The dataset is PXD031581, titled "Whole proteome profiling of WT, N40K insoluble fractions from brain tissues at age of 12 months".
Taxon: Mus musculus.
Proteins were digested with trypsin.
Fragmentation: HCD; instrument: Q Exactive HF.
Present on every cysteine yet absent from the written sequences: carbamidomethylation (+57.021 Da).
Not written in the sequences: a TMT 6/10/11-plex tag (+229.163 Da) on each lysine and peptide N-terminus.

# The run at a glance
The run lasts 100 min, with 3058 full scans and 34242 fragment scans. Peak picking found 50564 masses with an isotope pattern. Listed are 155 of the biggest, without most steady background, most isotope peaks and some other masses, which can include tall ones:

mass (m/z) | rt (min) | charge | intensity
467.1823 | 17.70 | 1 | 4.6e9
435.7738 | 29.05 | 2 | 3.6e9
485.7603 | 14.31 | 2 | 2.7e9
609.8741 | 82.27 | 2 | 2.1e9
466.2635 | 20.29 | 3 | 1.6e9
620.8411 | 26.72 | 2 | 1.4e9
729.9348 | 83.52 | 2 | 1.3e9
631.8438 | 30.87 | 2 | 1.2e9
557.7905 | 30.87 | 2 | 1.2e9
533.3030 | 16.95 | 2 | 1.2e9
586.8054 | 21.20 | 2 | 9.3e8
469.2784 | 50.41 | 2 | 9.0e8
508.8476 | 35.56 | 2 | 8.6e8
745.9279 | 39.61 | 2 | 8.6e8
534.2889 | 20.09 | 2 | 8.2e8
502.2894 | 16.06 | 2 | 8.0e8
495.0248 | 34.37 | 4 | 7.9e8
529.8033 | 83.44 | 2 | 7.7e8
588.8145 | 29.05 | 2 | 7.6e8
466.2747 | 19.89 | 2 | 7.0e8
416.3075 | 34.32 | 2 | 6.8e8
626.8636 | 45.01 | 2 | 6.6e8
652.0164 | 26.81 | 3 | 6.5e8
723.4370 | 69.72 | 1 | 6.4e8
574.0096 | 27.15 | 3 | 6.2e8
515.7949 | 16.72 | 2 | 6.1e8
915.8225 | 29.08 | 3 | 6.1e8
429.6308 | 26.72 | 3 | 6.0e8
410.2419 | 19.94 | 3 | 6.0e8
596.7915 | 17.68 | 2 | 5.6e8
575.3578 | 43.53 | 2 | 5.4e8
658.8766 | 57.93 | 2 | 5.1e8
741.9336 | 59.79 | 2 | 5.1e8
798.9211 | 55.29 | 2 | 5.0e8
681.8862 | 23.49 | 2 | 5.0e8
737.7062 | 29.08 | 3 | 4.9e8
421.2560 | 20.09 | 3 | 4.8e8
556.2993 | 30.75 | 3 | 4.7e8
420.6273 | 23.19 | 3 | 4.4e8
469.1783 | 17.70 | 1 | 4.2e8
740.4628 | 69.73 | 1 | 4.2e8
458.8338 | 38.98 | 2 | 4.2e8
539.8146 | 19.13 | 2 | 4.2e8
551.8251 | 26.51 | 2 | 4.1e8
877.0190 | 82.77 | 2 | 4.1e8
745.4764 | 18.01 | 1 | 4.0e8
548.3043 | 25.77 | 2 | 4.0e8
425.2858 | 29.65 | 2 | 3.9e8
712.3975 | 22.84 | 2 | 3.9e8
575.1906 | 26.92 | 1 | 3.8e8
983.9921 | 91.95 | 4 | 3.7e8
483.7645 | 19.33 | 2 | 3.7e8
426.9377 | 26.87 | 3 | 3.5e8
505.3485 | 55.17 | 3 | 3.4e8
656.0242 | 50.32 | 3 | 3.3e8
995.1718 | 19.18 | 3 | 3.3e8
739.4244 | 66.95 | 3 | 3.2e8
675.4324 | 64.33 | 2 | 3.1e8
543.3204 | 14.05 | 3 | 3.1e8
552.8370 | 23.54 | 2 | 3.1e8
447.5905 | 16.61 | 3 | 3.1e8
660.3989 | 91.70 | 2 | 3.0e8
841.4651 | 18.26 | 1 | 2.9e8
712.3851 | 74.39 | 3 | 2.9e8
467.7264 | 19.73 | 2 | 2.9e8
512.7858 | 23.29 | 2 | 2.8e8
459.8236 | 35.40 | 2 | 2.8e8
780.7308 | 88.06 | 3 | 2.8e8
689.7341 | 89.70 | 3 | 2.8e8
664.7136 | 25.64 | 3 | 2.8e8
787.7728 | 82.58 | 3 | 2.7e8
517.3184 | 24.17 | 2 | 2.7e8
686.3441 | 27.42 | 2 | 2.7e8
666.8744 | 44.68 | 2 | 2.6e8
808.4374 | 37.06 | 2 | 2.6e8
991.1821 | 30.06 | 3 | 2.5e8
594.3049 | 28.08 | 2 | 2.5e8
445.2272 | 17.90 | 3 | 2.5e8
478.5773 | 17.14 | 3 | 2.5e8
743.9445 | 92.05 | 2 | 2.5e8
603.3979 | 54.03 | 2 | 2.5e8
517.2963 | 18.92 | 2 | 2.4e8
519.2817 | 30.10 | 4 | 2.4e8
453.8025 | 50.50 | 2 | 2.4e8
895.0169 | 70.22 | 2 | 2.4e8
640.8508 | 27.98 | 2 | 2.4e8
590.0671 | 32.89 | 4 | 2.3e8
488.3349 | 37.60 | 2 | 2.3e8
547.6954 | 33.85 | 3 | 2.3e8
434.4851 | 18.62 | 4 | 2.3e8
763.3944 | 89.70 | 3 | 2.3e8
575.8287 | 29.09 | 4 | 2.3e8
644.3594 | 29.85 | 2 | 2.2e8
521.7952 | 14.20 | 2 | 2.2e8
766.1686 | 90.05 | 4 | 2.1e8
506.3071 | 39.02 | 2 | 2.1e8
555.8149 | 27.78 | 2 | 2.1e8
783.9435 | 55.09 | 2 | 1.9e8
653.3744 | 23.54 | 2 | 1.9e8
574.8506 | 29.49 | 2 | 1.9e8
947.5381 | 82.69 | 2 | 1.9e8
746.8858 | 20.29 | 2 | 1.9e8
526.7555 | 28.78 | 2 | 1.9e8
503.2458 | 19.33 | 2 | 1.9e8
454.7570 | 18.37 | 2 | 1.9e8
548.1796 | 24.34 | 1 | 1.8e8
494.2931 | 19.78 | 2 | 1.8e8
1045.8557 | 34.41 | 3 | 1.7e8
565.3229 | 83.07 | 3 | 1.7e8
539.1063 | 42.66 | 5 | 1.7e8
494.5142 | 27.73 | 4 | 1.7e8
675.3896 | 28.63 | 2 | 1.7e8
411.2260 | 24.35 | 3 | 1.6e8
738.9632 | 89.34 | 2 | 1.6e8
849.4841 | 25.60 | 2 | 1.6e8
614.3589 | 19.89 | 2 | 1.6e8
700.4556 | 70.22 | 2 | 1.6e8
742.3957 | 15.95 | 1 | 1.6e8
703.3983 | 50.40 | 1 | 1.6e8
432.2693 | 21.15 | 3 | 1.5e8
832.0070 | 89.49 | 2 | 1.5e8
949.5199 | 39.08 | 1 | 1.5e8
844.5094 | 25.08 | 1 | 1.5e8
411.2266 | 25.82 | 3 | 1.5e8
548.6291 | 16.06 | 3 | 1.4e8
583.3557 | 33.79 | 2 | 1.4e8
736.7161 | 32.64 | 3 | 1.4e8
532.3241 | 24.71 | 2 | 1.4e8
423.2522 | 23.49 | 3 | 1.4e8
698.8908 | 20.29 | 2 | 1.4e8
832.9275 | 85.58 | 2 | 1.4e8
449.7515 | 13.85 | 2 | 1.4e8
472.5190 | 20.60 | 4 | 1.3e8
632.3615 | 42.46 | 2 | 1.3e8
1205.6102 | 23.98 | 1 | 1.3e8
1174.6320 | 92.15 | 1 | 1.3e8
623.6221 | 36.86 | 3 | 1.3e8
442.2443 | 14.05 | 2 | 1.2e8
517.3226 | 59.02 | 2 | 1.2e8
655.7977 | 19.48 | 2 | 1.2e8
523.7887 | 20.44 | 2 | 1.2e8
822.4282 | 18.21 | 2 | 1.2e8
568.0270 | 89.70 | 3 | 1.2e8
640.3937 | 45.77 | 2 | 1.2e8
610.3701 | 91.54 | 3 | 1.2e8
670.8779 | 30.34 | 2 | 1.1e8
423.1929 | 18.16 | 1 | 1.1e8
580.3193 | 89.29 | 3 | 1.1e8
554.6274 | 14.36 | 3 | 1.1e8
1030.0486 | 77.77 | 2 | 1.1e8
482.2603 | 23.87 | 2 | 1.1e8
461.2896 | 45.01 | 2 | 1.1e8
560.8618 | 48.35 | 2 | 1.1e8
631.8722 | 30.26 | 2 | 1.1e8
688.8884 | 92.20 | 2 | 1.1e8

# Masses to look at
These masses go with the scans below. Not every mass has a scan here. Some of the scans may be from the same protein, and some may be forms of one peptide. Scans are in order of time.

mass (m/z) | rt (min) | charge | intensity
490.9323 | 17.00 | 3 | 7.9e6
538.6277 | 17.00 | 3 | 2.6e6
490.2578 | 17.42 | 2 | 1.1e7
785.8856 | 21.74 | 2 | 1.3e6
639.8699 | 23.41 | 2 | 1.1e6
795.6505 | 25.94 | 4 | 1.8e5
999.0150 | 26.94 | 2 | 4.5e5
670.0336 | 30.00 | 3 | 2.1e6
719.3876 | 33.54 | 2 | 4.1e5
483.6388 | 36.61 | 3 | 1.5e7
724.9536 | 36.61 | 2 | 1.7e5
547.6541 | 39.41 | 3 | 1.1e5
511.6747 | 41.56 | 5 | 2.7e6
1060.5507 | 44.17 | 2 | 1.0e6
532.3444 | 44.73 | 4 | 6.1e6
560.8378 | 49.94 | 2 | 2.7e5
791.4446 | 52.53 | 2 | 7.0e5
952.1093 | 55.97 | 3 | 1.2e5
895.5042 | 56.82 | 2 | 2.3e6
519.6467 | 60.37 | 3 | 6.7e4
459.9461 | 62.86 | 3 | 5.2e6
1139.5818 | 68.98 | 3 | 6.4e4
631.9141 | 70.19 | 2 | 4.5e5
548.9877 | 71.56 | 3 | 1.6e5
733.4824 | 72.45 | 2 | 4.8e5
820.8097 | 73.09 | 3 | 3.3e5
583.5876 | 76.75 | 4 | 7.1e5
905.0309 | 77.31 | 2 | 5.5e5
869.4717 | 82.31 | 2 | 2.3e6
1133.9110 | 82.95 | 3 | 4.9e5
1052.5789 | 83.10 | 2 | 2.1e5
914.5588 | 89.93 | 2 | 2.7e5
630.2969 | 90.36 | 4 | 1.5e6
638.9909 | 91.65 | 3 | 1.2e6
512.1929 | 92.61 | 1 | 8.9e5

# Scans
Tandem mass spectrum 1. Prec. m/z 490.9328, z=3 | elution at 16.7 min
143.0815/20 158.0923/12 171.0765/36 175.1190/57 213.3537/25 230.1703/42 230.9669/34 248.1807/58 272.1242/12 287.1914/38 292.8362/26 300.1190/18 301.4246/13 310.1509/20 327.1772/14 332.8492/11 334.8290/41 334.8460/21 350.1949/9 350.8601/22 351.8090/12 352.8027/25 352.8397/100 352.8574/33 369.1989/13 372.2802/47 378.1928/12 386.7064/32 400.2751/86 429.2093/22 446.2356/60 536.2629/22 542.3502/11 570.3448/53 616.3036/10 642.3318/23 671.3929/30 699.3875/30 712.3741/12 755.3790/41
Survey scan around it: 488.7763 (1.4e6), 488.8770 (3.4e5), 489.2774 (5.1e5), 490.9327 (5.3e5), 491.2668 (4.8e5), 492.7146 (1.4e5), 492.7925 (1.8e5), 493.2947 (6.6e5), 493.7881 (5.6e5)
Proposed peptide: GLP[Oxidation]GEP[Oxidation]GRP[Oxidation]GTR, moderate
Protein: Collagen alpha-4(IV) chain (Col4a4, Q9QZR9), if the peptide is right
Peak labels:
400.2751: b2+
446.2356: y4+
175.1190: y1+
570.3448: b4+
372.2802: a2+
230.1703: tag ion
755.3790: y7-NH3+
287.1914: b1+
171.0765: internal P[Oxidation]G
386.7064: y7++
671.3929: a5+
699.3875: b5+
642.3318: y6-NH3+
429.2093: y4-NH3+
536.2629: y10++
143.0815: internal P[Oxidation]G-CO
300.1190: internal P[Oxidation]GE
327.1772: internal P[Oxidation]GR
272.1242: internal P[Oxidation]GT
378.1928: y7-NH3++
158.0923: y1-NH3+
542.3502: a4+

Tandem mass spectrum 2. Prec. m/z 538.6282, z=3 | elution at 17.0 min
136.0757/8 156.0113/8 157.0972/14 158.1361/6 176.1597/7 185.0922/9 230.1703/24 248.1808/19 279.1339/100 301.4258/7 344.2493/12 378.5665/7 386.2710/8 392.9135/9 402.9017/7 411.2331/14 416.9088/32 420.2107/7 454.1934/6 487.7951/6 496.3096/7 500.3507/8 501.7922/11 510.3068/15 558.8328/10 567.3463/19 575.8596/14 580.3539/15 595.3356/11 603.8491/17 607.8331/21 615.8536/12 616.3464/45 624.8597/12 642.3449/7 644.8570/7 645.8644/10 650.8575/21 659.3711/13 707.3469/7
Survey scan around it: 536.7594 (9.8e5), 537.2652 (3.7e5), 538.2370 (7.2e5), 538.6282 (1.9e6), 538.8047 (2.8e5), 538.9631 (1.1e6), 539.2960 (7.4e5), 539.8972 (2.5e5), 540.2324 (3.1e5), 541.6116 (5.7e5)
Proposed peptide: RRPRPSGPDSPY, low
Protein: SH3 and multiple ankyrin repeat domains protein 3 (Shank3, Q4ACU6), if the peptide is right
Peak labels:
279.1339: y2+
616.3464: b9-NH3++
230.1703: tag ion
567.3463: b8++
510.3068: b7-NH3++
157.0972: internal PS-CO
659.3711: b10-H2O++
624.8597: b9++
615.8536: b9-H2O++
558.8328: b8-NH3++
185.0922: internal PS
136.0757: Imm-Y
386.2710: b1+
454.1934: internal PSGPD

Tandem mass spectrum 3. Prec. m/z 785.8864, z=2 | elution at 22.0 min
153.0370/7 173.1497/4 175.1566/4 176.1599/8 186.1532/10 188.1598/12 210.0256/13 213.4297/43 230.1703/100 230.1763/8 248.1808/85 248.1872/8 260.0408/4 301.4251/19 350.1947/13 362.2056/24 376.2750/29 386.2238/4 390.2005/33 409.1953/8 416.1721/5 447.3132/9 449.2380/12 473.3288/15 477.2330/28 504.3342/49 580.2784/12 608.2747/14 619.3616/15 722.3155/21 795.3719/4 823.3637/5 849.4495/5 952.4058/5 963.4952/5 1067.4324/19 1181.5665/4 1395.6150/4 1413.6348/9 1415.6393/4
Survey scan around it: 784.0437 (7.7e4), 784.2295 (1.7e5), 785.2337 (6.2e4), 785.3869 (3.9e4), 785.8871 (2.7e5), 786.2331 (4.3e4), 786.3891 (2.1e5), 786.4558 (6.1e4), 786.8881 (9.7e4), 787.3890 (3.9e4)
Proposed peptide: CSMNTEDGAK, very high
Protein: (E3-independent) E2 ubiquitin-conjugating enzyme UBE2O (Ube2o, Q6ZPJ3)
Peak labels:
230.1703: tag ion
504.3342: y3+
390.2005: b1+
376.2750: y1+
477.2330: b2+
362.2056: a1+
722.3155: b4+
1067.4324: b7+
619.3616: y4+
608.2747: b3+
449.2380: a2+
580.2784: a3+
447.3132: y2+
952.4058: b6+
849.4495: y6+
823.3637: b5+
963.4952: y7+
1181.5665: y9+
795.3719: a5+

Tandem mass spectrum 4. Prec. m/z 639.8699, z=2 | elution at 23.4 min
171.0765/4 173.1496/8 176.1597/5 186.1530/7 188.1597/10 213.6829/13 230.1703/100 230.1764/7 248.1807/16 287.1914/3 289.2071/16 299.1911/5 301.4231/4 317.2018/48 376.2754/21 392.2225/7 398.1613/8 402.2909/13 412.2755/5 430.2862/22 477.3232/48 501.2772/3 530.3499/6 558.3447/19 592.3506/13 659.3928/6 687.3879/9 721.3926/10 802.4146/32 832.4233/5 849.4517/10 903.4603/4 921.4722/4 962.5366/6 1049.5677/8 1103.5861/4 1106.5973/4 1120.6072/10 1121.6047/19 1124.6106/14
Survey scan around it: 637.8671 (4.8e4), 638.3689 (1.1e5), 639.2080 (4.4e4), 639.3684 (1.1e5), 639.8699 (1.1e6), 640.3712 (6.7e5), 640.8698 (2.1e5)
Proposed peptide: SIQEDTK, very high
Protein: EH domain-binding protein 1 (Ehbp1, Q69ZW3)
Peak labels:
230.1703: tag ion
317.2018: b1+
477.3232: y2+
802.4146: b5+
430.2862: b2+
376.2754: y1+
558.3447: b3+
289.2071: a1+
402.2909: a2+
592.3506: y3+
721.3926: y4+
849.4517: y5+
687.3879: b4+
659.3928: a4+
962.5366: y6+
530.3499: a3+
832.4233: y5-NH3+
412.2755: b2-H2O+
903.4603: b6+

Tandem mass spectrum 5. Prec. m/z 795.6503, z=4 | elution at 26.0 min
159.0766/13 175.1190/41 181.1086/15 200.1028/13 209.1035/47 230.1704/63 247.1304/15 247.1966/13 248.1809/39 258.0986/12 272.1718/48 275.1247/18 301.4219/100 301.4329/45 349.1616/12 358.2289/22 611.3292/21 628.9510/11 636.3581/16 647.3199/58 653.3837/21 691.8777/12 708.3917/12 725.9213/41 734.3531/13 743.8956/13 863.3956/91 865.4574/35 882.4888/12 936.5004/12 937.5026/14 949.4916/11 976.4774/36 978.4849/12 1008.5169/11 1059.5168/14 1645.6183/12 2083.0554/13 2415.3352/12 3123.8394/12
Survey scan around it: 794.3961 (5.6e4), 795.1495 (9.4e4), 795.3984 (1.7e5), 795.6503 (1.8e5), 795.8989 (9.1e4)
Proposed peptide: QSSDSELM[Oxidation]AQQHHAASTGLASAAGPARPR as its M+2 isotope, moderate or QSSDSELMAQQH[Oxidation]HAASTGLASAAGPARPR as its M+2 isotope, very low or QSSDSELMAQQHH[Oxidation]AASTGLASAAGPARPR as its M+2 isotope, very low
Protein: SH3 and multiple ankyrin repeat domains protein 3 (Shank3, Q4ACU6)
Peak labels (best match):
863.3956: b6+
230.1704: tag ion
647.3199: b4+
272.1718: y2+
209.1035: internal HA
175.1190: y1+
976.4774: b7+
865.4574: y9-NH3+
358.2289: b1+
653.3837: y6+
275.1247: internal HH
636.3581: y6-NH3+
247.1304: internal HH-CO
181.1086: internal HA-CO
937.5026: y10-NH3+ 13C
1059.5168: b8-CH4SO+
159.0766: internal AS
200.1028: internal AQ
734.3531: b5+
882.4888: y9+
936.5004: y10-NH3+
691.8777: y15++

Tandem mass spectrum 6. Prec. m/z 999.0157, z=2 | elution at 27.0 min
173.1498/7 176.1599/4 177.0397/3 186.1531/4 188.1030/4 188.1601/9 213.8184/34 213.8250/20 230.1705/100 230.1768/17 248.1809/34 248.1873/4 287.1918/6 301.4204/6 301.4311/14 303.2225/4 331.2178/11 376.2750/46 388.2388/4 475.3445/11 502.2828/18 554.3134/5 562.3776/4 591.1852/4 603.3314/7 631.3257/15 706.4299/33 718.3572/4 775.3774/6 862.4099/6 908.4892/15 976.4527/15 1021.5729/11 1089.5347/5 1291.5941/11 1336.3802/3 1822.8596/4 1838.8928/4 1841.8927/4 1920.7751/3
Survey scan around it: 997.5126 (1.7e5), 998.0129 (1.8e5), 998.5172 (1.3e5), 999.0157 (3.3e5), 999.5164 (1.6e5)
Proposed peptide: TGNESGSNLSDSGSVK, very high
Protein: CAP-Gly domain-containing linker protein 2 (Clip2, Q9Z0H8)
Peak labels:
230.1705: tag ion
376.2750: y1+
706.4299: y5+
502.2828: b3+
631.3257: b4+
908.4892: y7+
976.4527: b8+
331.2178: b1+
1291.5941: b11+
475.3445: y2+
1021.5729: y8+
603.3314: a4+
775.3774: b6+
862.4099: b7+
1089.5347: b9+
562.3776: y3+
388.2388: b2+
718.3572: b5+
303.2225: a1+

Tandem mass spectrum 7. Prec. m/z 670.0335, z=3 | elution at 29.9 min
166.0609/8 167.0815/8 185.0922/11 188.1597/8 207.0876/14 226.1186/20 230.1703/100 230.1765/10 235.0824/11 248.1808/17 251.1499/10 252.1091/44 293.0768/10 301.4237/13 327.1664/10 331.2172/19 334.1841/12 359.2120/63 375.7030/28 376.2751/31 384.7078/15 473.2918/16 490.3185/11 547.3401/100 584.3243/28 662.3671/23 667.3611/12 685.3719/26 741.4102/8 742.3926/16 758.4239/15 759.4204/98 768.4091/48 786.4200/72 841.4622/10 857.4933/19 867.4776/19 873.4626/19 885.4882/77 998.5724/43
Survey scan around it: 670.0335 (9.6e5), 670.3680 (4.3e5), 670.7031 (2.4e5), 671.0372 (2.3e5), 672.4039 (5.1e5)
Proposed peptide: EPQTTVIHNPDGNK, very high
Protein: Isoform 3 of Calcium/calmodulin-dependent protein kinase type II subunit delta (Camk2d, Q6PHZ2-4) (or a close relative)
Peak labels:
230.1703: tag ion
547.3401: y3+
759.4204: y5+
885.4882: b6+
786.4200: b5+
359.2120: b1+
768.4091: b5-H2O+
252.1091: internal HN
998.5724: b7+
376.2751: y1+
584.3243: b3+
685.3719: b4+
662.3671: y4+
226.1186: internal PQ
331.2172: a1+
873.4626: y6+
857.4933: a6+
867.4776: b6-H2O+
473.2918: y2-NH3+
742.3926: y5-NH3+
758.4239: a5+
667.3611: b4-H2O+
490.3185: y2+
251.1499: internal IH
327.1664: internal PQT
741.4102: y5-H2O+

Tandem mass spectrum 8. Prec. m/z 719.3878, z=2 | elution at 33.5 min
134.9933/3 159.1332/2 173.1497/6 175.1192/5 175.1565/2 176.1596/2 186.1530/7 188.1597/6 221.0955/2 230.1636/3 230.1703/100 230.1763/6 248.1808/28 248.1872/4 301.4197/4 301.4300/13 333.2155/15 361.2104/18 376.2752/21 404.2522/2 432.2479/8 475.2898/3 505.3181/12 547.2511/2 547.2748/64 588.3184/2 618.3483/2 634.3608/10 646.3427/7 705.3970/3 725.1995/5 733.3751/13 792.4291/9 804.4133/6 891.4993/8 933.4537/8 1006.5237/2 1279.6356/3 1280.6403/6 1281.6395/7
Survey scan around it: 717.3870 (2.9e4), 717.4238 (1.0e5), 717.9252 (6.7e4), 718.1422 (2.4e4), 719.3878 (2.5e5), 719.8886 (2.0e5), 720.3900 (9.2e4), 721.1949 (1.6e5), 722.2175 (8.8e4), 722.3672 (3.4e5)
Proposed peptide: MADVSAEEK, very high
Protein: Ubiquitin-associated domain-containing protein 1 (Ubac1, Q8VDI7)
Peak labels:
230.1703: tag ion
547.2748: b3+
376.2752: y1+
361.2104: b1+
333.2155: a1+
733.3751: b5+
505.3181: y2+
634.3608: y3+
792.4291: y5+
933.4537: b7+
891.4993: y6+
432.2479: b2+
646.3427: b4+
804.4133: b6+
705.3970: y4+
404.2522: a2+
1006.5237: y7+
618.3483: a4+

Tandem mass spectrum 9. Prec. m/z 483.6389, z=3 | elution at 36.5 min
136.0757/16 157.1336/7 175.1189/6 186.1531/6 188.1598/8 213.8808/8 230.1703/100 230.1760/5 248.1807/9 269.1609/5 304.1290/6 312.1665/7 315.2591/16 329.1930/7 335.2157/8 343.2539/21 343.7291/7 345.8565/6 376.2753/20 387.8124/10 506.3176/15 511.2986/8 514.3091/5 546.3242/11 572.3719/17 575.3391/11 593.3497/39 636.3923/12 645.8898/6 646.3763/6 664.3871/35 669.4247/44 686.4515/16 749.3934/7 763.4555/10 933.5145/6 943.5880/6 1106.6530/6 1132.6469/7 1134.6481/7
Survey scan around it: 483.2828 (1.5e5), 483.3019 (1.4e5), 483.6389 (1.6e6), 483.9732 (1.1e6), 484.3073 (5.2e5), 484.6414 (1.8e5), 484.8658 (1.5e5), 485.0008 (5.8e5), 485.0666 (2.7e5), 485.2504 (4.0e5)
Proposed peptide: LYSAVPGRK, very high
Protein: SH3 and multiple ankyrin repeat domains protein 3 (Shank3, Q4ACU6)
Peak labels:
230.1703: tag ion
669.4247: y4-NH3+
593.3497: b3+
664.3871: b4+
343.2539: b1+
376.2753: y1+
572.3719: y3-NH3+
136.0757: Imm-Y
686.4515: y4+
315.2591: a1+
506.3176: b2+
636.3923: a4+
575.3391: b3-H2O+
763.4555: b5+
335.2157: y4-NH3++
343.7291: y4++
943.5880: y7+
1106.6530: y8+
646.3763: b4-H2O+

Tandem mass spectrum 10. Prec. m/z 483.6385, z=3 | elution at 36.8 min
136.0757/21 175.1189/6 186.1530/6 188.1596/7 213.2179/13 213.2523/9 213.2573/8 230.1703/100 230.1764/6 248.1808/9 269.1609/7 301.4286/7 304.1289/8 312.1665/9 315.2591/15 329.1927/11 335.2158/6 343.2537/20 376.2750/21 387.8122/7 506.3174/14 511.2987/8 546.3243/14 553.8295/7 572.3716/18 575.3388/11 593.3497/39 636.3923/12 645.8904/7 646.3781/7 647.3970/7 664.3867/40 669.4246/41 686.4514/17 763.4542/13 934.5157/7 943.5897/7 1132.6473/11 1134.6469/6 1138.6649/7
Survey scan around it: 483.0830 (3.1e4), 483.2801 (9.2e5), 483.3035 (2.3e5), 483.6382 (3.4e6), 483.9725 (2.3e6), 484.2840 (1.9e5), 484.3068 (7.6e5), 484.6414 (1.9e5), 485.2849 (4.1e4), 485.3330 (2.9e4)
Same precursor as scan 9 and at about the same time. The peaks in common include that scan's b1+, b2+, b3+, b4+, b5+, y1+, y4+ and y7+.
Proposed peptide: LYSAVPGRK, very high
Protein: SH3 and multiple ankyrin repeat domains protein 3 (Shank3, Q4ACU6)
Peak labels:
230.1703: tag ion
669.4246: y4-NH3+
664.3867: b4+
593.3497: b3+
136.0757: Imm-Y
376.2750: y1+
343.2537: b1+
572.3716: y3-NH3+
686.4514: y4+
315.2591: a1+
506.3174: b2+
763.4542: b5+
636.3923: a4+
575.3388: b3-H2O+
553.8295: y8++
943.5897: y7+
646.3781: b4-H2O+
335.2158: y4-NH3++

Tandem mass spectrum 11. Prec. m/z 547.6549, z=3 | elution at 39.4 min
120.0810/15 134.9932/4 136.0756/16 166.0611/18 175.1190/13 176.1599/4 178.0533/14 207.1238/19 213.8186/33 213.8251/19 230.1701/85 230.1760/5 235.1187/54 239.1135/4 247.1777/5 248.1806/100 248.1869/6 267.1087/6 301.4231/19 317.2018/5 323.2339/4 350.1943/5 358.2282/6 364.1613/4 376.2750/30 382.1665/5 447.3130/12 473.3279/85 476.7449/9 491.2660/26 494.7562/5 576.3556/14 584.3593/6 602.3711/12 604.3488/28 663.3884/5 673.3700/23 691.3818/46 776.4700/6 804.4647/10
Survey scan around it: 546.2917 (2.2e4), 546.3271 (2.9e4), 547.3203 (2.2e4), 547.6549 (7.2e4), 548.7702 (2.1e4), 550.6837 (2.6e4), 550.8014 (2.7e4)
Proposed peptide: SSSLSIPHEPK as its M+1 isotope, very high
Protein: SH3 and multiple ankyrin repeat domains protein 3 (Shank3, Q4ACU6)
Peak labels:
230.1701: tag ion
473.3279: y2+
691.3818: b5+
376.2750: y1+
604.3488: b4+
491.2660: b3+
673.3700: b5-H2O+
576.3556: a4+
602.3711: y3+
804.4647: b6+
776.4700: a6+
584.3593: y3-H2O+
663.3884: a5+
317.2018: b1+
364.1613: internal PHE

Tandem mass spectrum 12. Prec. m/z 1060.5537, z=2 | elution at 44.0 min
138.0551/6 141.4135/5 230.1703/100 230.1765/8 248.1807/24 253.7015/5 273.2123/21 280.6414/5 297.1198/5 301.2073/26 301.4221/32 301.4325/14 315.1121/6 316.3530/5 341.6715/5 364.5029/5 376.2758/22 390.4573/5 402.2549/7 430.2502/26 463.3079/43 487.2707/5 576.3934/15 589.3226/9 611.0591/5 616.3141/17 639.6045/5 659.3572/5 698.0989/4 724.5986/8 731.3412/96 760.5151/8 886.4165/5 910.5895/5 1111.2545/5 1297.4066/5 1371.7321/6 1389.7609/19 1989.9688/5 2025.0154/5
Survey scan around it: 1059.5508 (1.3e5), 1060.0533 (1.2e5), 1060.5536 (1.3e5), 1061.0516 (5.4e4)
Proposed peptide: AEGEDPGCANQALISK as its M+2 isotope, very high
Protein: Rho GTPase-activating protein 23 (Arhgap23, Q69ZH9)
Peak labels:
230.1703: tag ion
731.3412: b5+
463.3079: y2+
301.2073: b1+
430.2502: b2+
376.2758: y1+
273.2123: a1+
616.3141: b4+
576.3934: y3+
760.5151: y5+
402.2549: a2+
315.1121: internal PGC
487.2707: b3+

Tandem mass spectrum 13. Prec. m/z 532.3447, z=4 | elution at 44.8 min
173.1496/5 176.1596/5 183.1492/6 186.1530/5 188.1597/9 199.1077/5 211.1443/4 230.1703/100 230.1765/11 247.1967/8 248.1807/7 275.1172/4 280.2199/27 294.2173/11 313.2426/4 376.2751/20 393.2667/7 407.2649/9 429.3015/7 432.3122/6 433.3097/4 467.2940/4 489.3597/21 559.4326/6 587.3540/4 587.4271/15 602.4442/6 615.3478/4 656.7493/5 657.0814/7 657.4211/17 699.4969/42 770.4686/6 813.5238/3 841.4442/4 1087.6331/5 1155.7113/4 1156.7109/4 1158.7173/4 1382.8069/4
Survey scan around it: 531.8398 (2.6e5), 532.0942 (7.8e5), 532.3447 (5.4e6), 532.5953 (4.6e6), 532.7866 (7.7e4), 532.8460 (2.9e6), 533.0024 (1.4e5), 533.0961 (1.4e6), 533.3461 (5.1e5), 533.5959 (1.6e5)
Proposed peptide: KPEPCKPILK, very high
Protein: Syntaxin-binding protein 5 (Stxbp5, Q8K400)
Peak labels:
230.1703: tag ion
699.4969: y4+
489.3597: y2+
376.2751: y1+
657.4211: y7++
587.4271: b1+
294.2173: b1++
407.2649: b3++
559.4326: a1+
770.4686: y9++
602.4442: y3+
615.3478: internal PCK
841.4442: internal PEPCK
813.5238: b3+

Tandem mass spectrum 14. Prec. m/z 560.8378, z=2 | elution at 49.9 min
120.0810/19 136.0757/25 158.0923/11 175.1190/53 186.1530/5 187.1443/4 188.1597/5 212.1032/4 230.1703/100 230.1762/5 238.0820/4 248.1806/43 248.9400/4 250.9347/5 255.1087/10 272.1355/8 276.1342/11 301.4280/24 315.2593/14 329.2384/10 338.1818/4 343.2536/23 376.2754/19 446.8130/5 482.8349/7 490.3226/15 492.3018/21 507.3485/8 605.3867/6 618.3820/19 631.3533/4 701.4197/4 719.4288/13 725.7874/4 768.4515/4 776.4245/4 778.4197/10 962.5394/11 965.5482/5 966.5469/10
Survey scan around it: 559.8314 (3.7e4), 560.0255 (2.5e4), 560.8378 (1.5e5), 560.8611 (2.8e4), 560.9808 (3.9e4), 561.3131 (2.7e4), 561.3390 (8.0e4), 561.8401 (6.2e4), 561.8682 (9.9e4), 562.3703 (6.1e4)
Proposed peptide: IFQTLNR, very high
Protein: Ubiquitin-associated domain-containing protein 1 (Ubac1, Q8VDI7)
Peak labels:
230.1703: tag ion
175.1190: y1+
343.2536: b1+
120.0810: Imm-F
618.3820: b3+
490.3226: b2+
315.2593: a1+
719.4288: b4+
158.0923: y1-NH3+
778.4197: y6+
272.1355: y2-NH3+
701.4197: b4-H2O+
631.3533: y5+

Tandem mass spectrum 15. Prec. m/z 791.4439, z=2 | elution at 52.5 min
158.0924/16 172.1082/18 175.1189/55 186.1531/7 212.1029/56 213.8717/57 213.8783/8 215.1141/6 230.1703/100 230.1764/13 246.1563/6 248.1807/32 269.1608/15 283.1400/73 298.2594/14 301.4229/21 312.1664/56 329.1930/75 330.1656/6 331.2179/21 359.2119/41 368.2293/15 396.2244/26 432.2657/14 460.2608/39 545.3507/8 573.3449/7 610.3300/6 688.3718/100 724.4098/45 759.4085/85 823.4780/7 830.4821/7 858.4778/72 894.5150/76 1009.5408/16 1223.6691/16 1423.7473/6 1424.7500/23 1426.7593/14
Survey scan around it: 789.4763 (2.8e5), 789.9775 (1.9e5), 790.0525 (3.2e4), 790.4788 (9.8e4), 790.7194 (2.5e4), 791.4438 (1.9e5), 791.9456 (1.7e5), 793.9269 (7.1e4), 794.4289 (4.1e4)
Proposed peptide: ETIDAVPNAIPGR, very high
Protein: BUB3-interacting and GLEBS motif-containing protein ZNF207 (Znf207, Q9JMD0)
Peak labels:
688.3718: b4+
230.1703: tag ion
759.4085: b5+
894.5150: y9+
329.1930: y3+
283.1400: internal PNA
858.4778: b6+
312.1664: y3-NH3+
212.1029: internal PN
175.1189: y1+
724.4098: y7+
359.2119: b1+
460.2608: b2+
396.2244: internal PNAI
331.2179: a1+
158.0924: y1-NH3+
1223.6691: y12+
1009.5408: y10+
432.2657: a2+
545.3507: a3+
573.3449: b3+
823.4780: y8+
830.4821: a6+
330.1656: internal TID
215.1141: y2-NH3+
610.3300: y6-NH3+

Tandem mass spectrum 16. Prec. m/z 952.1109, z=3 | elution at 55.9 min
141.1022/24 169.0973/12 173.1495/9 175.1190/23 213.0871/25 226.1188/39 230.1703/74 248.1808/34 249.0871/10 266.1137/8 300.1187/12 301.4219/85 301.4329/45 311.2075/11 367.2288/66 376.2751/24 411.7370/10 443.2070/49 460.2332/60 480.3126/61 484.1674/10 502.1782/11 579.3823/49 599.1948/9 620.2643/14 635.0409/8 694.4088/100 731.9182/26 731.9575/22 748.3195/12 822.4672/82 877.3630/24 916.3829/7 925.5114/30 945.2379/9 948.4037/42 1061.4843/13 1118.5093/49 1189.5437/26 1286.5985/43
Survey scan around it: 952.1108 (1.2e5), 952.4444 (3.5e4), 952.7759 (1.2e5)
Proposed peptide: HLVDQMPDSSDNPAGLAEQCPGMR, very high
Protein: Cyclin-dependent kinase inhibitor 1B (Cdkn1b, P46414)
Peak labels:
694.4088: b4+
822.4672: b5+
230.1703: tag ion
367.2288: b1+
480.3126: b2+
460.2332: y4+
579.3823: b3+
443.2070: y4-NH3+
1118.5093: y10+
1286.5985: y12+
948.4037: y8+
226.1188: internal PAG
1189.5437: y11+
213.0871: internal PD
877.3630: y7+
141.1022: internal PA-CO
175.1190: y1+
620.2643: y5+
1061.4843: y9+
748.3195: y6+
300.1187: internal PDS
169.0973: internal PA
502.1782: internal PDSSD
411.7370: b5++

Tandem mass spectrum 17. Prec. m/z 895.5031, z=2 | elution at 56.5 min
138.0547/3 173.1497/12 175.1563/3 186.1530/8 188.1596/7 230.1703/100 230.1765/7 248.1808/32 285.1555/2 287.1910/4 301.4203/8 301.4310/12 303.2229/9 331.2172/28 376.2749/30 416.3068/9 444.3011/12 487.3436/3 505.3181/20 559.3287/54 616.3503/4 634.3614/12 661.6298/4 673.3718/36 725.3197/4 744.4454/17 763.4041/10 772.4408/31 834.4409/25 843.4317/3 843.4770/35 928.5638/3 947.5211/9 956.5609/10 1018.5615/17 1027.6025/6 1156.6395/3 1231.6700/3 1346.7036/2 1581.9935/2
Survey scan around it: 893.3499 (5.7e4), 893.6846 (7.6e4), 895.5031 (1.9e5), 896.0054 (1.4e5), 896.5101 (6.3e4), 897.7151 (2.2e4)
Proposed peptide: TLDNVAIAEEEK, very high
Protein: (E3-independent) E2 ubiquitin-conjugating enzyme UBE2O (Ube2o, Q6ZPJ3)
Peak labels:
230.1703: tag ion
559.3287: b3+
673.3718: b4+
843.4770: b6+
772.4408: b5+
376.2749: y1+
331.2172: b1+
834.4409: y5+
505.3181: y2+
1018.5615: y7+
744.4454: a5+
444.3011: b2+
634.3614: y3+
956.5609: b7+
763.4041: y4+
303.2229: a1+
947.5211: y6+
416.3068: a2+
1027.6025: b8+
616.3503: y3-H2O+
928.5638: a7+
1231.6700: y9+
1156.6395: b9+
1346.7036: y10+
285.1555: internal NVA

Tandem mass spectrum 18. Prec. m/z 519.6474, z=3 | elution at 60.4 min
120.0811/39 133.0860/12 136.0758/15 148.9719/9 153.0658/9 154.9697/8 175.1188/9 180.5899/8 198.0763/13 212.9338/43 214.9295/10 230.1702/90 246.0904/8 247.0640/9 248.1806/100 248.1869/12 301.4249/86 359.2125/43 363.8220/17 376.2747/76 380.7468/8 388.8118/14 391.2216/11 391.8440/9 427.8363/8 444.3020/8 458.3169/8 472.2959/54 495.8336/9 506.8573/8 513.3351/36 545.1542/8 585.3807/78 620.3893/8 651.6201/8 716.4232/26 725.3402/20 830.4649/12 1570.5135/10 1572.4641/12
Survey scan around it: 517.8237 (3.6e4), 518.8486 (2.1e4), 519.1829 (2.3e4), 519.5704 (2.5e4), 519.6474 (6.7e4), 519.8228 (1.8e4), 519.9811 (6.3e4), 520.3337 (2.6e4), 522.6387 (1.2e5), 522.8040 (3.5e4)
Proposed peptide: EILMNTLHK, high
Protein: von Willebrand factor A domain-containing protein 8 (Vwa8, Q8CC88)
Peak labels:
230.1702: tag ion
585.3807: b3+
376.2747: y1+
472.2959: b2+
359.2125: b1+
513.3351: y2+
716.4232: b4+
830.4649: b5+
444.3020: a2+

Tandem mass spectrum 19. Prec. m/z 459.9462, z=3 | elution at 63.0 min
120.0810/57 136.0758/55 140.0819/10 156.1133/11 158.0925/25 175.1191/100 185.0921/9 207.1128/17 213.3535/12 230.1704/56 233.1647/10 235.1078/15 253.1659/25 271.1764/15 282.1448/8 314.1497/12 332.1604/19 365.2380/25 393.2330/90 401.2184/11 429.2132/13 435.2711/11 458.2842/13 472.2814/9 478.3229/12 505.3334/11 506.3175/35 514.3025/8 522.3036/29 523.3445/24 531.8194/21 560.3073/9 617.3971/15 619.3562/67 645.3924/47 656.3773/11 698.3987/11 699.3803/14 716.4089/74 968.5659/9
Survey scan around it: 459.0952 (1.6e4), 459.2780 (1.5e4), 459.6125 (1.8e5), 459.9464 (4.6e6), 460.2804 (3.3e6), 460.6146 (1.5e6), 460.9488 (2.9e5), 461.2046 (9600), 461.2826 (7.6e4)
Proposed peptide: YLRPPSFLR, very high
Protein: Alpha-crystallin B chain (Cryab, P23927)
Peak labels:
175.1191: y1+
393.2330: b1+
716.4089: y6+
619.3562: y5+
120.0810: Imm-F
230.1704: tag ion
136.0758: Imm-Y
645.3924: b3-NH3+
506.3175: b2+
522.3036: y4+
158.0925: y1-NH3+
365.2380: a1+
332.1604: internal PSF
207.1128: internal SF-CO
235.1078: internal SF
271.1764: y2-NH3+
699.3803: y6-NH3+
429.2132: internal PPSF
314.1497: internal PSF-H2O
478.3229: a2+
698.3987: y6-H2O+
435.2711: y3+
185.0921: internal PS
472.2814: b6++
968.5659: y8-NH3+
282.1448: internal PPS

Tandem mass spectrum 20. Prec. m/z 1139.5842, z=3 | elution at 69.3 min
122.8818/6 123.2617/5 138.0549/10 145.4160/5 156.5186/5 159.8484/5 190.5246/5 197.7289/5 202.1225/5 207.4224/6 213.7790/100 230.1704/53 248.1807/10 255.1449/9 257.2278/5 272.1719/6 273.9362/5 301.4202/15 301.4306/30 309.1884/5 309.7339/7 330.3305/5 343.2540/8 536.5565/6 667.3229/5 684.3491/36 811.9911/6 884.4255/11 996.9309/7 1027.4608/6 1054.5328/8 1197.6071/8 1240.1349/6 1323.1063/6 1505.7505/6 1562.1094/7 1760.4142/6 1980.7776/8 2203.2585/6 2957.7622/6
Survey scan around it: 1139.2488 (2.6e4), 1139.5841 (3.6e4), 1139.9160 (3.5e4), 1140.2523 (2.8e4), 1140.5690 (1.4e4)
Proposed peptide: LGAEEERP[Oxidation]GTPELAPAPMQAAAVAEPMPSPR as its M+1 isotope, low or LGAEEERPGTPELAPAPM[Oxidation]QAAAVAEPMPSPR as its M+1 isotope, very low
Protein: SH3 and multiple ankyrin repeat domains protein 3 (Shank3, Q4ACU6), if the peptide is right
Peak labels (best match):
230.1704: tag ion
684.3491: y6+
884.4255: y8+
255.1449: y2-NH3+
1054.5328: y10+
343.2540: b1+
272.1719: y2+
667.3229: y6-NH3+

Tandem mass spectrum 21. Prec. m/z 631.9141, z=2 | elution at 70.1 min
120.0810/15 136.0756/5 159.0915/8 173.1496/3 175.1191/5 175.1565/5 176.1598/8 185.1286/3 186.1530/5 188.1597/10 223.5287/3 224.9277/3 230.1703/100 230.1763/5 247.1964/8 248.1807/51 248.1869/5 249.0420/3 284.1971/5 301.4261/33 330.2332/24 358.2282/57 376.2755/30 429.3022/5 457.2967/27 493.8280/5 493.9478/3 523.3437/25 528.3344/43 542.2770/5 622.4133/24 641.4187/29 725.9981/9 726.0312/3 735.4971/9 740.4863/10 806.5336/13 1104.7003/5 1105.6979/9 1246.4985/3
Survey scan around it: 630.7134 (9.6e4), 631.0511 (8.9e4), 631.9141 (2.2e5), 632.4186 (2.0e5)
Proposed peptide: QVAIVFK, very high
Protein: Serine/threonine-protein phosphatase 2A activator (Ptpa, P58389) (or a close relative)
Peak labels:
230.1703: tag ion
358.2282: b1+
528.3344: b3+
376.2755: y1+
641.4187: b4+
457.2967: b2+
523.3437: y2+
330.2332: a1+
622.4133: y3+
120.0810: Imm-F
806.5336: y5+
740.4863: b5+
735.4971: y4+
429.3022: a2+
284.1971: internal VAI
185.1286: internal AI

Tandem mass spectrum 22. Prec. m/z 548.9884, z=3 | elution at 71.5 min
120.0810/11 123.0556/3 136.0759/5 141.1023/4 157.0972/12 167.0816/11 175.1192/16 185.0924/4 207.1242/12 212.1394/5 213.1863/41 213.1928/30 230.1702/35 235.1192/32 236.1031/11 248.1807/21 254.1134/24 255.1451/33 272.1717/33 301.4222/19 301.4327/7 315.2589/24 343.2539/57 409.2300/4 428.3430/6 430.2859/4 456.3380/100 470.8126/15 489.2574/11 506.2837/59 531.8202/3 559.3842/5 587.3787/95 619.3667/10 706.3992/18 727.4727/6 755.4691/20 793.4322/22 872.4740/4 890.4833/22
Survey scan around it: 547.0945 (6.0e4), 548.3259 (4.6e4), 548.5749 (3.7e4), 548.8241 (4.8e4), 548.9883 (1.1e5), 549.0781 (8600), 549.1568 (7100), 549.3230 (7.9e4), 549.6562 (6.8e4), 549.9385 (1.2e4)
Proposed peptide: LIMPAPSSLPHPR, very high
Protein: Sorbin and SH3 domain containing 1 (Sorbs1, A0A5F8MPJ2)
Peak labels:
456.3380: b2+
587.3787: b3+
506.2837: y4+
343.2539: b1+
230.1702: tag ion
272.1717: y2+
255.1451: y2-NH3+
235.1192: internal PH
315.2589: a1+
793.4322: y7+
890.4833: y8+
755.4691: b5+
706.3992: y6+
175.1192: y1+
157.0972: internal PS-CO
207.1242: internal PH-CO
489.2574: y4-NH3+
167.0816: internal PS-H2O
619.3667: y5+
428.3430: a2+
727.4727: a5+
559.3842: a3+
409.2300: y3+
185.0924: internal PS
872.4740: y8-H2O+

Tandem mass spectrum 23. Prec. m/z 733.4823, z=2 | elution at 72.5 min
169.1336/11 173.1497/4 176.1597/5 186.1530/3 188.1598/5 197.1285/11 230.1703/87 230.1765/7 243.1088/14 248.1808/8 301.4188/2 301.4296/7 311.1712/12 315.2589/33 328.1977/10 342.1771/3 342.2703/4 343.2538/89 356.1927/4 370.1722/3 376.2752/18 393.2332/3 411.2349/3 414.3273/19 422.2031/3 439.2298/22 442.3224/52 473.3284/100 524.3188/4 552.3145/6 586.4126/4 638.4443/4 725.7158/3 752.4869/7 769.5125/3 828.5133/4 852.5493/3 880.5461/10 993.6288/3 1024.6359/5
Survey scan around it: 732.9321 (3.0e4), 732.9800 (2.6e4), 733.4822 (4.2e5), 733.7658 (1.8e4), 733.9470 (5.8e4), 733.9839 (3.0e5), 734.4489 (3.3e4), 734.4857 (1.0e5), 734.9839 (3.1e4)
Proposed peptide: LVPVNQIPK, very high
Protein: von Willebrand factor A domain-containing protein 8 (Vwa8, Q8CC88)
Peak labels:
473.3284: y2+
343.2538: b1+
230.1703: tag ion
442.3224: b2+
315.2589: a1+
439.2298: internal PVNQ
414.3273: a2+
376.2752: y1+
243.1088: internal NQ
311.1712: internal PVN
169.1336: internal VP-CO
197.1285: internal VP
880.5461: b6+
752.4869: b5+
552.3145: internal PVNQI
1024.6359: y7+
586.4126: y3+
638.4443: b4+
356.1927: internal NQI
828.5133: y5+
852.5493: a6+
993.6288: b7+
342.1771: internal VNQ

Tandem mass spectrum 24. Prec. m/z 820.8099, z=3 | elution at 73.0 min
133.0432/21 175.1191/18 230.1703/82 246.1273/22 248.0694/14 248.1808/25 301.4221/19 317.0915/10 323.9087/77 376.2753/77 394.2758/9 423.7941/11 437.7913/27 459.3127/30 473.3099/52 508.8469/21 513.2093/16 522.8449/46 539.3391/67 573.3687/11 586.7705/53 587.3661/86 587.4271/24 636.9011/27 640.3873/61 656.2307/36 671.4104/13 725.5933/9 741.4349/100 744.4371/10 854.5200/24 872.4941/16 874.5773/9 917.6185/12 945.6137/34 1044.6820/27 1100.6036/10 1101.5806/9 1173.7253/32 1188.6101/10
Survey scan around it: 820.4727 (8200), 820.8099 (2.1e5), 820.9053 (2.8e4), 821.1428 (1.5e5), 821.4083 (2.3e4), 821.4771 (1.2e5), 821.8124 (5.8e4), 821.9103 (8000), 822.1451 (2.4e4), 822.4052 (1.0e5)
Proposed peptide: KLSSAVEVSSCITTYK, very high
Protein: Disks large-associated protein 1 (Dlgap1, Q9D415)
Peak labels:
741.4349: y4+
587.3661: b7++
230.1703: tag ion
376.2753: y1+
539.3391: y2+
640.3873: y3+
473.3099: b5++
522.8449: b6++
945.6137: b5+
1173.7253: b7+
437.7913: b4++
1044.6820: b6+
636.9011: b8++
587.4271: b1+
854.5200: y5+
133.0432: Imm-C(cam)
248.0694: internal SC
671.4104: b9-H2O++
917.6185: a5+
1188.6101: y8+
394.2758: b3++
1101.5806: y7+
874.5773: b4+

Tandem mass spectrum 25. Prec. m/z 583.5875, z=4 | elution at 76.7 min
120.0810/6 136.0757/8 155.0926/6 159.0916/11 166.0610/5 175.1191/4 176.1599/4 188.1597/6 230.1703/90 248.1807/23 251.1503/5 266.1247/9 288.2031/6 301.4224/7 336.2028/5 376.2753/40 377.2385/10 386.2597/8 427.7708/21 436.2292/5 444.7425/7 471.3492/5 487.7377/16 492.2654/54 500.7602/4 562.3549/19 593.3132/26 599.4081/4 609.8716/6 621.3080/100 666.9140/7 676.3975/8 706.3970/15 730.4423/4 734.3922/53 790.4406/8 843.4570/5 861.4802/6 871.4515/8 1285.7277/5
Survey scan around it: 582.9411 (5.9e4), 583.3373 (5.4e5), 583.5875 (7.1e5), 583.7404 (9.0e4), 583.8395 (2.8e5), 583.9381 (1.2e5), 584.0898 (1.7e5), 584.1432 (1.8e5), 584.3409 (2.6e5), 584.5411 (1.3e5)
Proposed peptide: FDELHQLKANNWK as its M+1 isotope, very high
Protein: Disks large-associated protein 1 (Dlgap1, Q9D415)
Peak labels:
621.3080: b3+
230.1703: tag ion
492.2654: b2+
734.3922: b4+
376.2753: y1+
593.3132: a3+
562.3549: y2+
706.3970: a4+
159.0916: Imm-W
377.2385: b1+
266.1247: internal HQ
790.4406: y4+
676.3975: y3+
871.4515: b5+
861.4802: y5+
609.8716: y6++
120.0810: Imm-F
471.3492: internal LK
436.2292: b5++
251.1503: internal LH
843.4570: a5+
730.4423: y8++
599.4081: internal QLK

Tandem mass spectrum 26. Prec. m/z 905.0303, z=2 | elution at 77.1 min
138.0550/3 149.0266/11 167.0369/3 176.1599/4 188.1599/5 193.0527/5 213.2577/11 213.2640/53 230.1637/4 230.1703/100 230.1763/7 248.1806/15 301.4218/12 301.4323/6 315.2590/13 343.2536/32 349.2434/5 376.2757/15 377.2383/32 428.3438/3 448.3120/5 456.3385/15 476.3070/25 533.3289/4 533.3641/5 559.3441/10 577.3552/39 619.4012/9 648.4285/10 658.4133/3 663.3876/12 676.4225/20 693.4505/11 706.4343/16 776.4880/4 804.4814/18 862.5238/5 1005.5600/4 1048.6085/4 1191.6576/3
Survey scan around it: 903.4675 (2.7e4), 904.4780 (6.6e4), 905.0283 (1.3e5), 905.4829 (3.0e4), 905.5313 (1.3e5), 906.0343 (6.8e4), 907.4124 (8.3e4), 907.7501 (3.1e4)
Proposed peptide: LLYSVGANVSAEK, very high
Protein: von Willebrand factor A domain-containing protein 8 (Vwa8, Q8CC88)
Peak labels:
230.1703: tag ion
343.2536: b1+
706.4343: b4+
456.3385: b2+
376.2757: y1+
315.2590: a1+
663.3876: y4+
619.4012: b3+
862.5238: b6+
428.3438: a2+

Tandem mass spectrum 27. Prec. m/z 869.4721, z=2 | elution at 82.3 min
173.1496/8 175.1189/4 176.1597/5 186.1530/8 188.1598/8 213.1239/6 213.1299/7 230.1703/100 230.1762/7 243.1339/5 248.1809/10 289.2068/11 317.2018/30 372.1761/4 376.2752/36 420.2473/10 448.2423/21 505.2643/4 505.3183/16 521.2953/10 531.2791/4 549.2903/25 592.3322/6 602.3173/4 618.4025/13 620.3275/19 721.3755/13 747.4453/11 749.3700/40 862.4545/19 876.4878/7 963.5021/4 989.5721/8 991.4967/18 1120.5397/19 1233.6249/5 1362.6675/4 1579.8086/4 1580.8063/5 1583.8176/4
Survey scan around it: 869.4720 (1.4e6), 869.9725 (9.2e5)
Proposed peptide: SMTAELEELEK, very high
Protein: a variant or close relative of SH3 and multiple ankyrin repeat domains protein 3 (Shank3, Q4ACU6)
Peak labels:
230.1703: tag ion
749.3700: b5+
376.2752: y1+
317.2018: b1+
549.2903: b3+
448.2423: b2+
1120.5397: b8+
862.4545: b6+
620.3275: b4+
991.4967: b7+
505.3183: y2+
721.3755: a5+
618.4025: y3+
289.2068: a1+
747.4453: y4+
420.2473: a2+
521.2953: a3+
989.5721: y6+
876.4878: y5+
592.3322: a4+
243.1339: internal EL
1233.6249: b9+
963.5021: a7+
372.1761: internal ELE
602.3173: b4-H2O+
1362.6675: b10+
531.2791: b3-H2O+

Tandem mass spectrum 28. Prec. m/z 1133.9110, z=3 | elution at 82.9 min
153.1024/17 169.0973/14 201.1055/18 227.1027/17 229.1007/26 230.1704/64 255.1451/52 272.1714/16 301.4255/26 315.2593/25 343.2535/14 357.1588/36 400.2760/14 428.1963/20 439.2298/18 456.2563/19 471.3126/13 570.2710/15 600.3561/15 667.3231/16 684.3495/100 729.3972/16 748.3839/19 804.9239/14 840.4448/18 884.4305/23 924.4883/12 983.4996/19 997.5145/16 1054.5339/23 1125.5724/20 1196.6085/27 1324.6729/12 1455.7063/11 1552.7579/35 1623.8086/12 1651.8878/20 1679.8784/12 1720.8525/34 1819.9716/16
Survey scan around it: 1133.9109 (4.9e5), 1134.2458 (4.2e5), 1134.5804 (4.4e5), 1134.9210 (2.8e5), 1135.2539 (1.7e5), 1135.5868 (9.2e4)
Proposed peptide: LGAEEERPGTPELAPAPMQAAAVAEPMPSPR, very high
Protein: SH3 and multiple ankyrin repeat domains protein 3 (Shank3, Q4ACU6)
Peak labels:
684.3495: y6+
230.1704: tag ion
255.1451: y2-NH3+
357.1588: internal PMQ
1552.7579: y15+
1720.8525: y17+
1196.6085: y12+
229.1007: internal PM
315.2593: a1+
1054.5339: y10+
884.4305: y8+
428.1963: internal APMQ
1125.5724: y11+
1651.8878: a14+
748.3839: b12++
456.2563: y4+
983.4996: y9+
439.2298: y4-NH3+
201.1055: internal PM-CO
840.4448: b14++
227.1027: internal PE
667.3231: y6-NH3+
997.5145: b7-NH3+
272.1714: y2+
729.3972: b5+
600.3561: b4+
570.2710: y5-NH3+
343.2535: b1+
804.9239: b13++
400.2760: b2+
169.0973: internal AP
471.3126: b3+
924.4883: b16++
1623.8086: y16+
1324.6729: y13+
1679.8784: b14+
1455.7063: y14+

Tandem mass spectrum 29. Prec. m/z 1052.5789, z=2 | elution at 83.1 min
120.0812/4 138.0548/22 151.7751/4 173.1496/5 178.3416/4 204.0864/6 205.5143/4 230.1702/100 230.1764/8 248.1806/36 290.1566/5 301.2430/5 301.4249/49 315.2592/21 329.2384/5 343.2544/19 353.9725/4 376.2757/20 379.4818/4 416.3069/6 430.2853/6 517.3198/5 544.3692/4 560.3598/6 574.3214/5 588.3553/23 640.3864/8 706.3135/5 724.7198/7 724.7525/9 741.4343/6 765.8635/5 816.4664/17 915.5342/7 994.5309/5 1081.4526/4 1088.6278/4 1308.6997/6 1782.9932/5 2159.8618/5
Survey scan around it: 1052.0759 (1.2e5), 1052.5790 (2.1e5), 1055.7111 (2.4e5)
Proposed peptide: LSSAVEVSSCITTYK as its M+1 isotope, very high
Protein: Disks large-associated protein 1 (Dlgap1, Q9D415)
Peak labels:
230.1702: tag ion
588.3553: b4+
315.2592: a1+
376.2757: y1+
343.2544: b1+
816.4664: b6+
640.3864: y3+
915.5342: b7+
560.3598: a4+
430.2853: b2+
741.4343: y4+
517.3198: b3+

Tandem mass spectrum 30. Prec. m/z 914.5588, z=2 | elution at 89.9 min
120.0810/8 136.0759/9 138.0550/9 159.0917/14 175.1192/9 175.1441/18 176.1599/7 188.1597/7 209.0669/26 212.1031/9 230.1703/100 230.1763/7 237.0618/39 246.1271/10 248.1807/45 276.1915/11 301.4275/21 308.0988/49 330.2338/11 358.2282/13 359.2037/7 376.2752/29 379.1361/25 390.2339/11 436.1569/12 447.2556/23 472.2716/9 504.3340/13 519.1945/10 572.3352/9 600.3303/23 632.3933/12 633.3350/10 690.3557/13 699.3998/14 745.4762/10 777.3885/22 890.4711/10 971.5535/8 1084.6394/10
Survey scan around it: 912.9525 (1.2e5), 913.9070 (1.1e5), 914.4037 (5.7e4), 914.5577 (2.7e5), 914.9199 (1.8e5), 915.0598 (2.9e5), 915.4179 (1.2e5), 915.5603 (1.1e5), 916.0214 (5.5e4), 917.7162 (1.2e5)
Proposed peptide: QNQVLSALLQQK, very high
Protein: Nck-associated protein 5-like (Nckap5l, Q6GQX2)
Peak labels:
230.1703: tag ion
376.2752: y1+
600.3303: b3+
699.3998: b4+
504.3340: y2+
358.2282: b1+
632.3933: y3+
330.2338: a1+
745.4762: y4+
572.3352: a3+
472.2716: b2+

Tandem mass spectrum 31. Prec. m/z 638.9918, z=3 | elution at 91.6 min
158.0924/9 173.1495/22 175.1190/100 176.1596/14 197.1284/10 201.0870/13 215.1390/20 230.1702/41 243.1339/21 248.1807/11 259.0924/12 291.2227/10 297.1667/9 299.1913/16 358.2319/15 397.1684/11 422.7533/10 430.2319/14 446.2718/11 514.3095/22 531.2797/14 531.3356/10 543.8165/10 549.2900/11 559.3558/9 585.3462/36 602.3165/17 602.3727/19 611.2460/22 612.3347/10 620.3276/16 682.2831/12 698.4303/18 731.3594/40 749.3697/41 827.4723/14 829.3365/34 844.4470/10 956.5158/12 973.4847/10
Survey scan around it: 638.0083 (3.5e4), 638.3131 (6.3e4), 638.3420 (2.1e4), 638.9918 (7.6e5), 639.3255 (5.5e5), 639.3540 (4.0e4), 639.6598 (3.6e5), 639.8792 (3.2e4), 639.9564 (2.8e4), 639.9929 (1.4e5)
Proposed peptide: unassigned

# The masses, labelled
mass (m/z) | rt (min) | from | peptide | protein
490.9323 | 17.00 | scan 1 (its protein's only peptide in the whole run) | GLP[Oxidation]GEP[Oxidation]GRP[Oxidation]GTR (uncertain) | Col4a4, if the peptide is right (rests on one peptide)
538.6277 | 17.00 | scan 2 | RRPRPSGPDSPY (only a guess) | Shank3, if the peptide is right
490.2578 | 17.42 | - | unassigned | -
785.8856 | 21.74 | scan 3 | CSMNTEDGAK | Ube2o
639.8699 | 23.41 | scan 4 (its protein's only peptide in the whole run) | SIQEDTK | Ehbp1 (rests on one peptide)
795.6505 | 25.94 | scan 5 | QSSDSELM[Oxidation]AQQHHAASTGLASAAGPARPR as its M+2 isotope (site uncertain) | Shank3
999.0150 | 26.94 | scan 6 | TGNESGSNLSDSGSVK | Clip2
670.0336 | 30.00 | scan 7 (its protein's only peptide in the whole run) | EPQTTVIHNPDGNK | Camk2d (or a close relative) (rests on one peptide)
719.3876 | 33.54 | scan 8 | MADVSAEEK | Ubac1
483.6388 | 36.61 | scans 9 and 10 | LYSAVPGRK | Shank3
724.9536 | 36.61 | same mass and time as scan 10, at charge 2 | LYSAVPGRK | Shank3
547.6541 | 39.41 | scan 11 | SSSLSIPHEPK as its M+1 isotope | Shank3
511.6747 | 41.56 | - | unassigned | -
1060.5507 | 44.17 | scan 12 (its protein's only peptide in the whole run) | AEGEDPGCANQALISK as its M+2 isotope | Arhgap23 (rests on one peptide)
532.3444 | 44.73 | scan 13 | KPEPCKPILK | Stxbp5
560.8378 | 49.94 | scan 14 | IFQTLNR | Ubac1
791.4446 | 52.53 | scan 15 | ETIDAVPNAIPGR | Znf207
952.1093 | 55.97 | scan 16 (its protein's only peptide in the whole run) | HLVDQMPDSSDNPAGLAEQCPGMR | Cdkn1b (rests on one peptide)
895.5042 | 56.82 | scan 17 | TLDNVAIAEEEK | Ube2o
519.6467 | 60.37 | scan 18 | EILMNTLHK | Vwa8
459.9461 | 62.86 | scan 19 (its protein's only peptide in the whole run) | YLRPPSFLR | Cryab (rests on one peptide)
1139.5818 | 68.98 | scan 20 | LGAEEERP[Oxidation]GTPELAPAPMQAAAVAEPMPSPR as its M+1 isotope (only a guess) | Shank3, if the peptide is right
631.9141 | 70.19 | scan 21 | QVAIVFK | Ptpa (or a close relative)
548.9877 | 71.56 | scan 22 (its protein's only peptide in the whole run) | LIMPAPSSLPHPR | Sorbs1 (rests on one peptide)
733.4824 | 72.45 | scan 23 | LVPVNQIPK | Vwa8
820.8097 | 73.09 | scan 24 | KLSSAVEVSSCITTYK | Dlgap1
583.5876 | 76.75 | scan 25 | FDELHQLKANNWK as its M+1 isotope | Dlgap1
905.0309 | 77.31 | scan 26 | LLYSVGANVSAEK | Vwa8
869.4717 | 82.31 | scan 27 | SMTAELEELEK | a variant or close relative of Shank3
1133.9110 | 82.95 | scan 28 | LGAEEERPGTPELAPAPMQAAAVAEPMPSPR | Shank3
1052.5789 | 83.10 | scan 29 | LSSAVEVSSCITTYK as its M+1 isotope | Dlgap1
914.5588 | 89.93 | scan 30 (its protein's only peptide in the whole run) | QNQVLSALLQQK | Nckap5l (rests on one peptide)
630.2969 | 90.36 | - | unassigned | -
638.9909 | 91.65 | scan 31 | unassigned | -
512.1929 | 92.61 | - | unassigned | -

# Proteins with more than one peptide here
- Scans 3 and 17: 2 peptides of (E3-independent) E2 ubiquitin-conjugating enzyme UBE2O (Ube2o, Q6ZPJ3). These scans cover residues 225-234 and 864-875 of its 1288 residues.
- Scans 5, 9, 10, 11, 27 and 28: 5 peptides of SH3 and multiple ankyrin repeat domains protein 3 (Shank3, Q4ACU6) or of its close relatives. Scans 2 and 20 may belong here too.
- Scans 8 and 14: 2 peptides of Ubiquitin-associated domain-containing protein 1 (Ubac1, Q8VDI7). These scans cover residues 103-111 and 402-408 of its 409 residues.
- Scans 18, 23 and 26: 3 peptides of von Willebrand factor A domain-containing protein 8 (Vwa8, Q8CC88). These scans cover residues 276-288, 1013-1021 and 1772-1780 of its 1905 residues.
- Scans 24, 25 and 29: 3 peptides of Disks large-associated protein 1 (Dlgap1, Q9D415). These scans cover residues 540-555 and 903-915 of its 992 residues.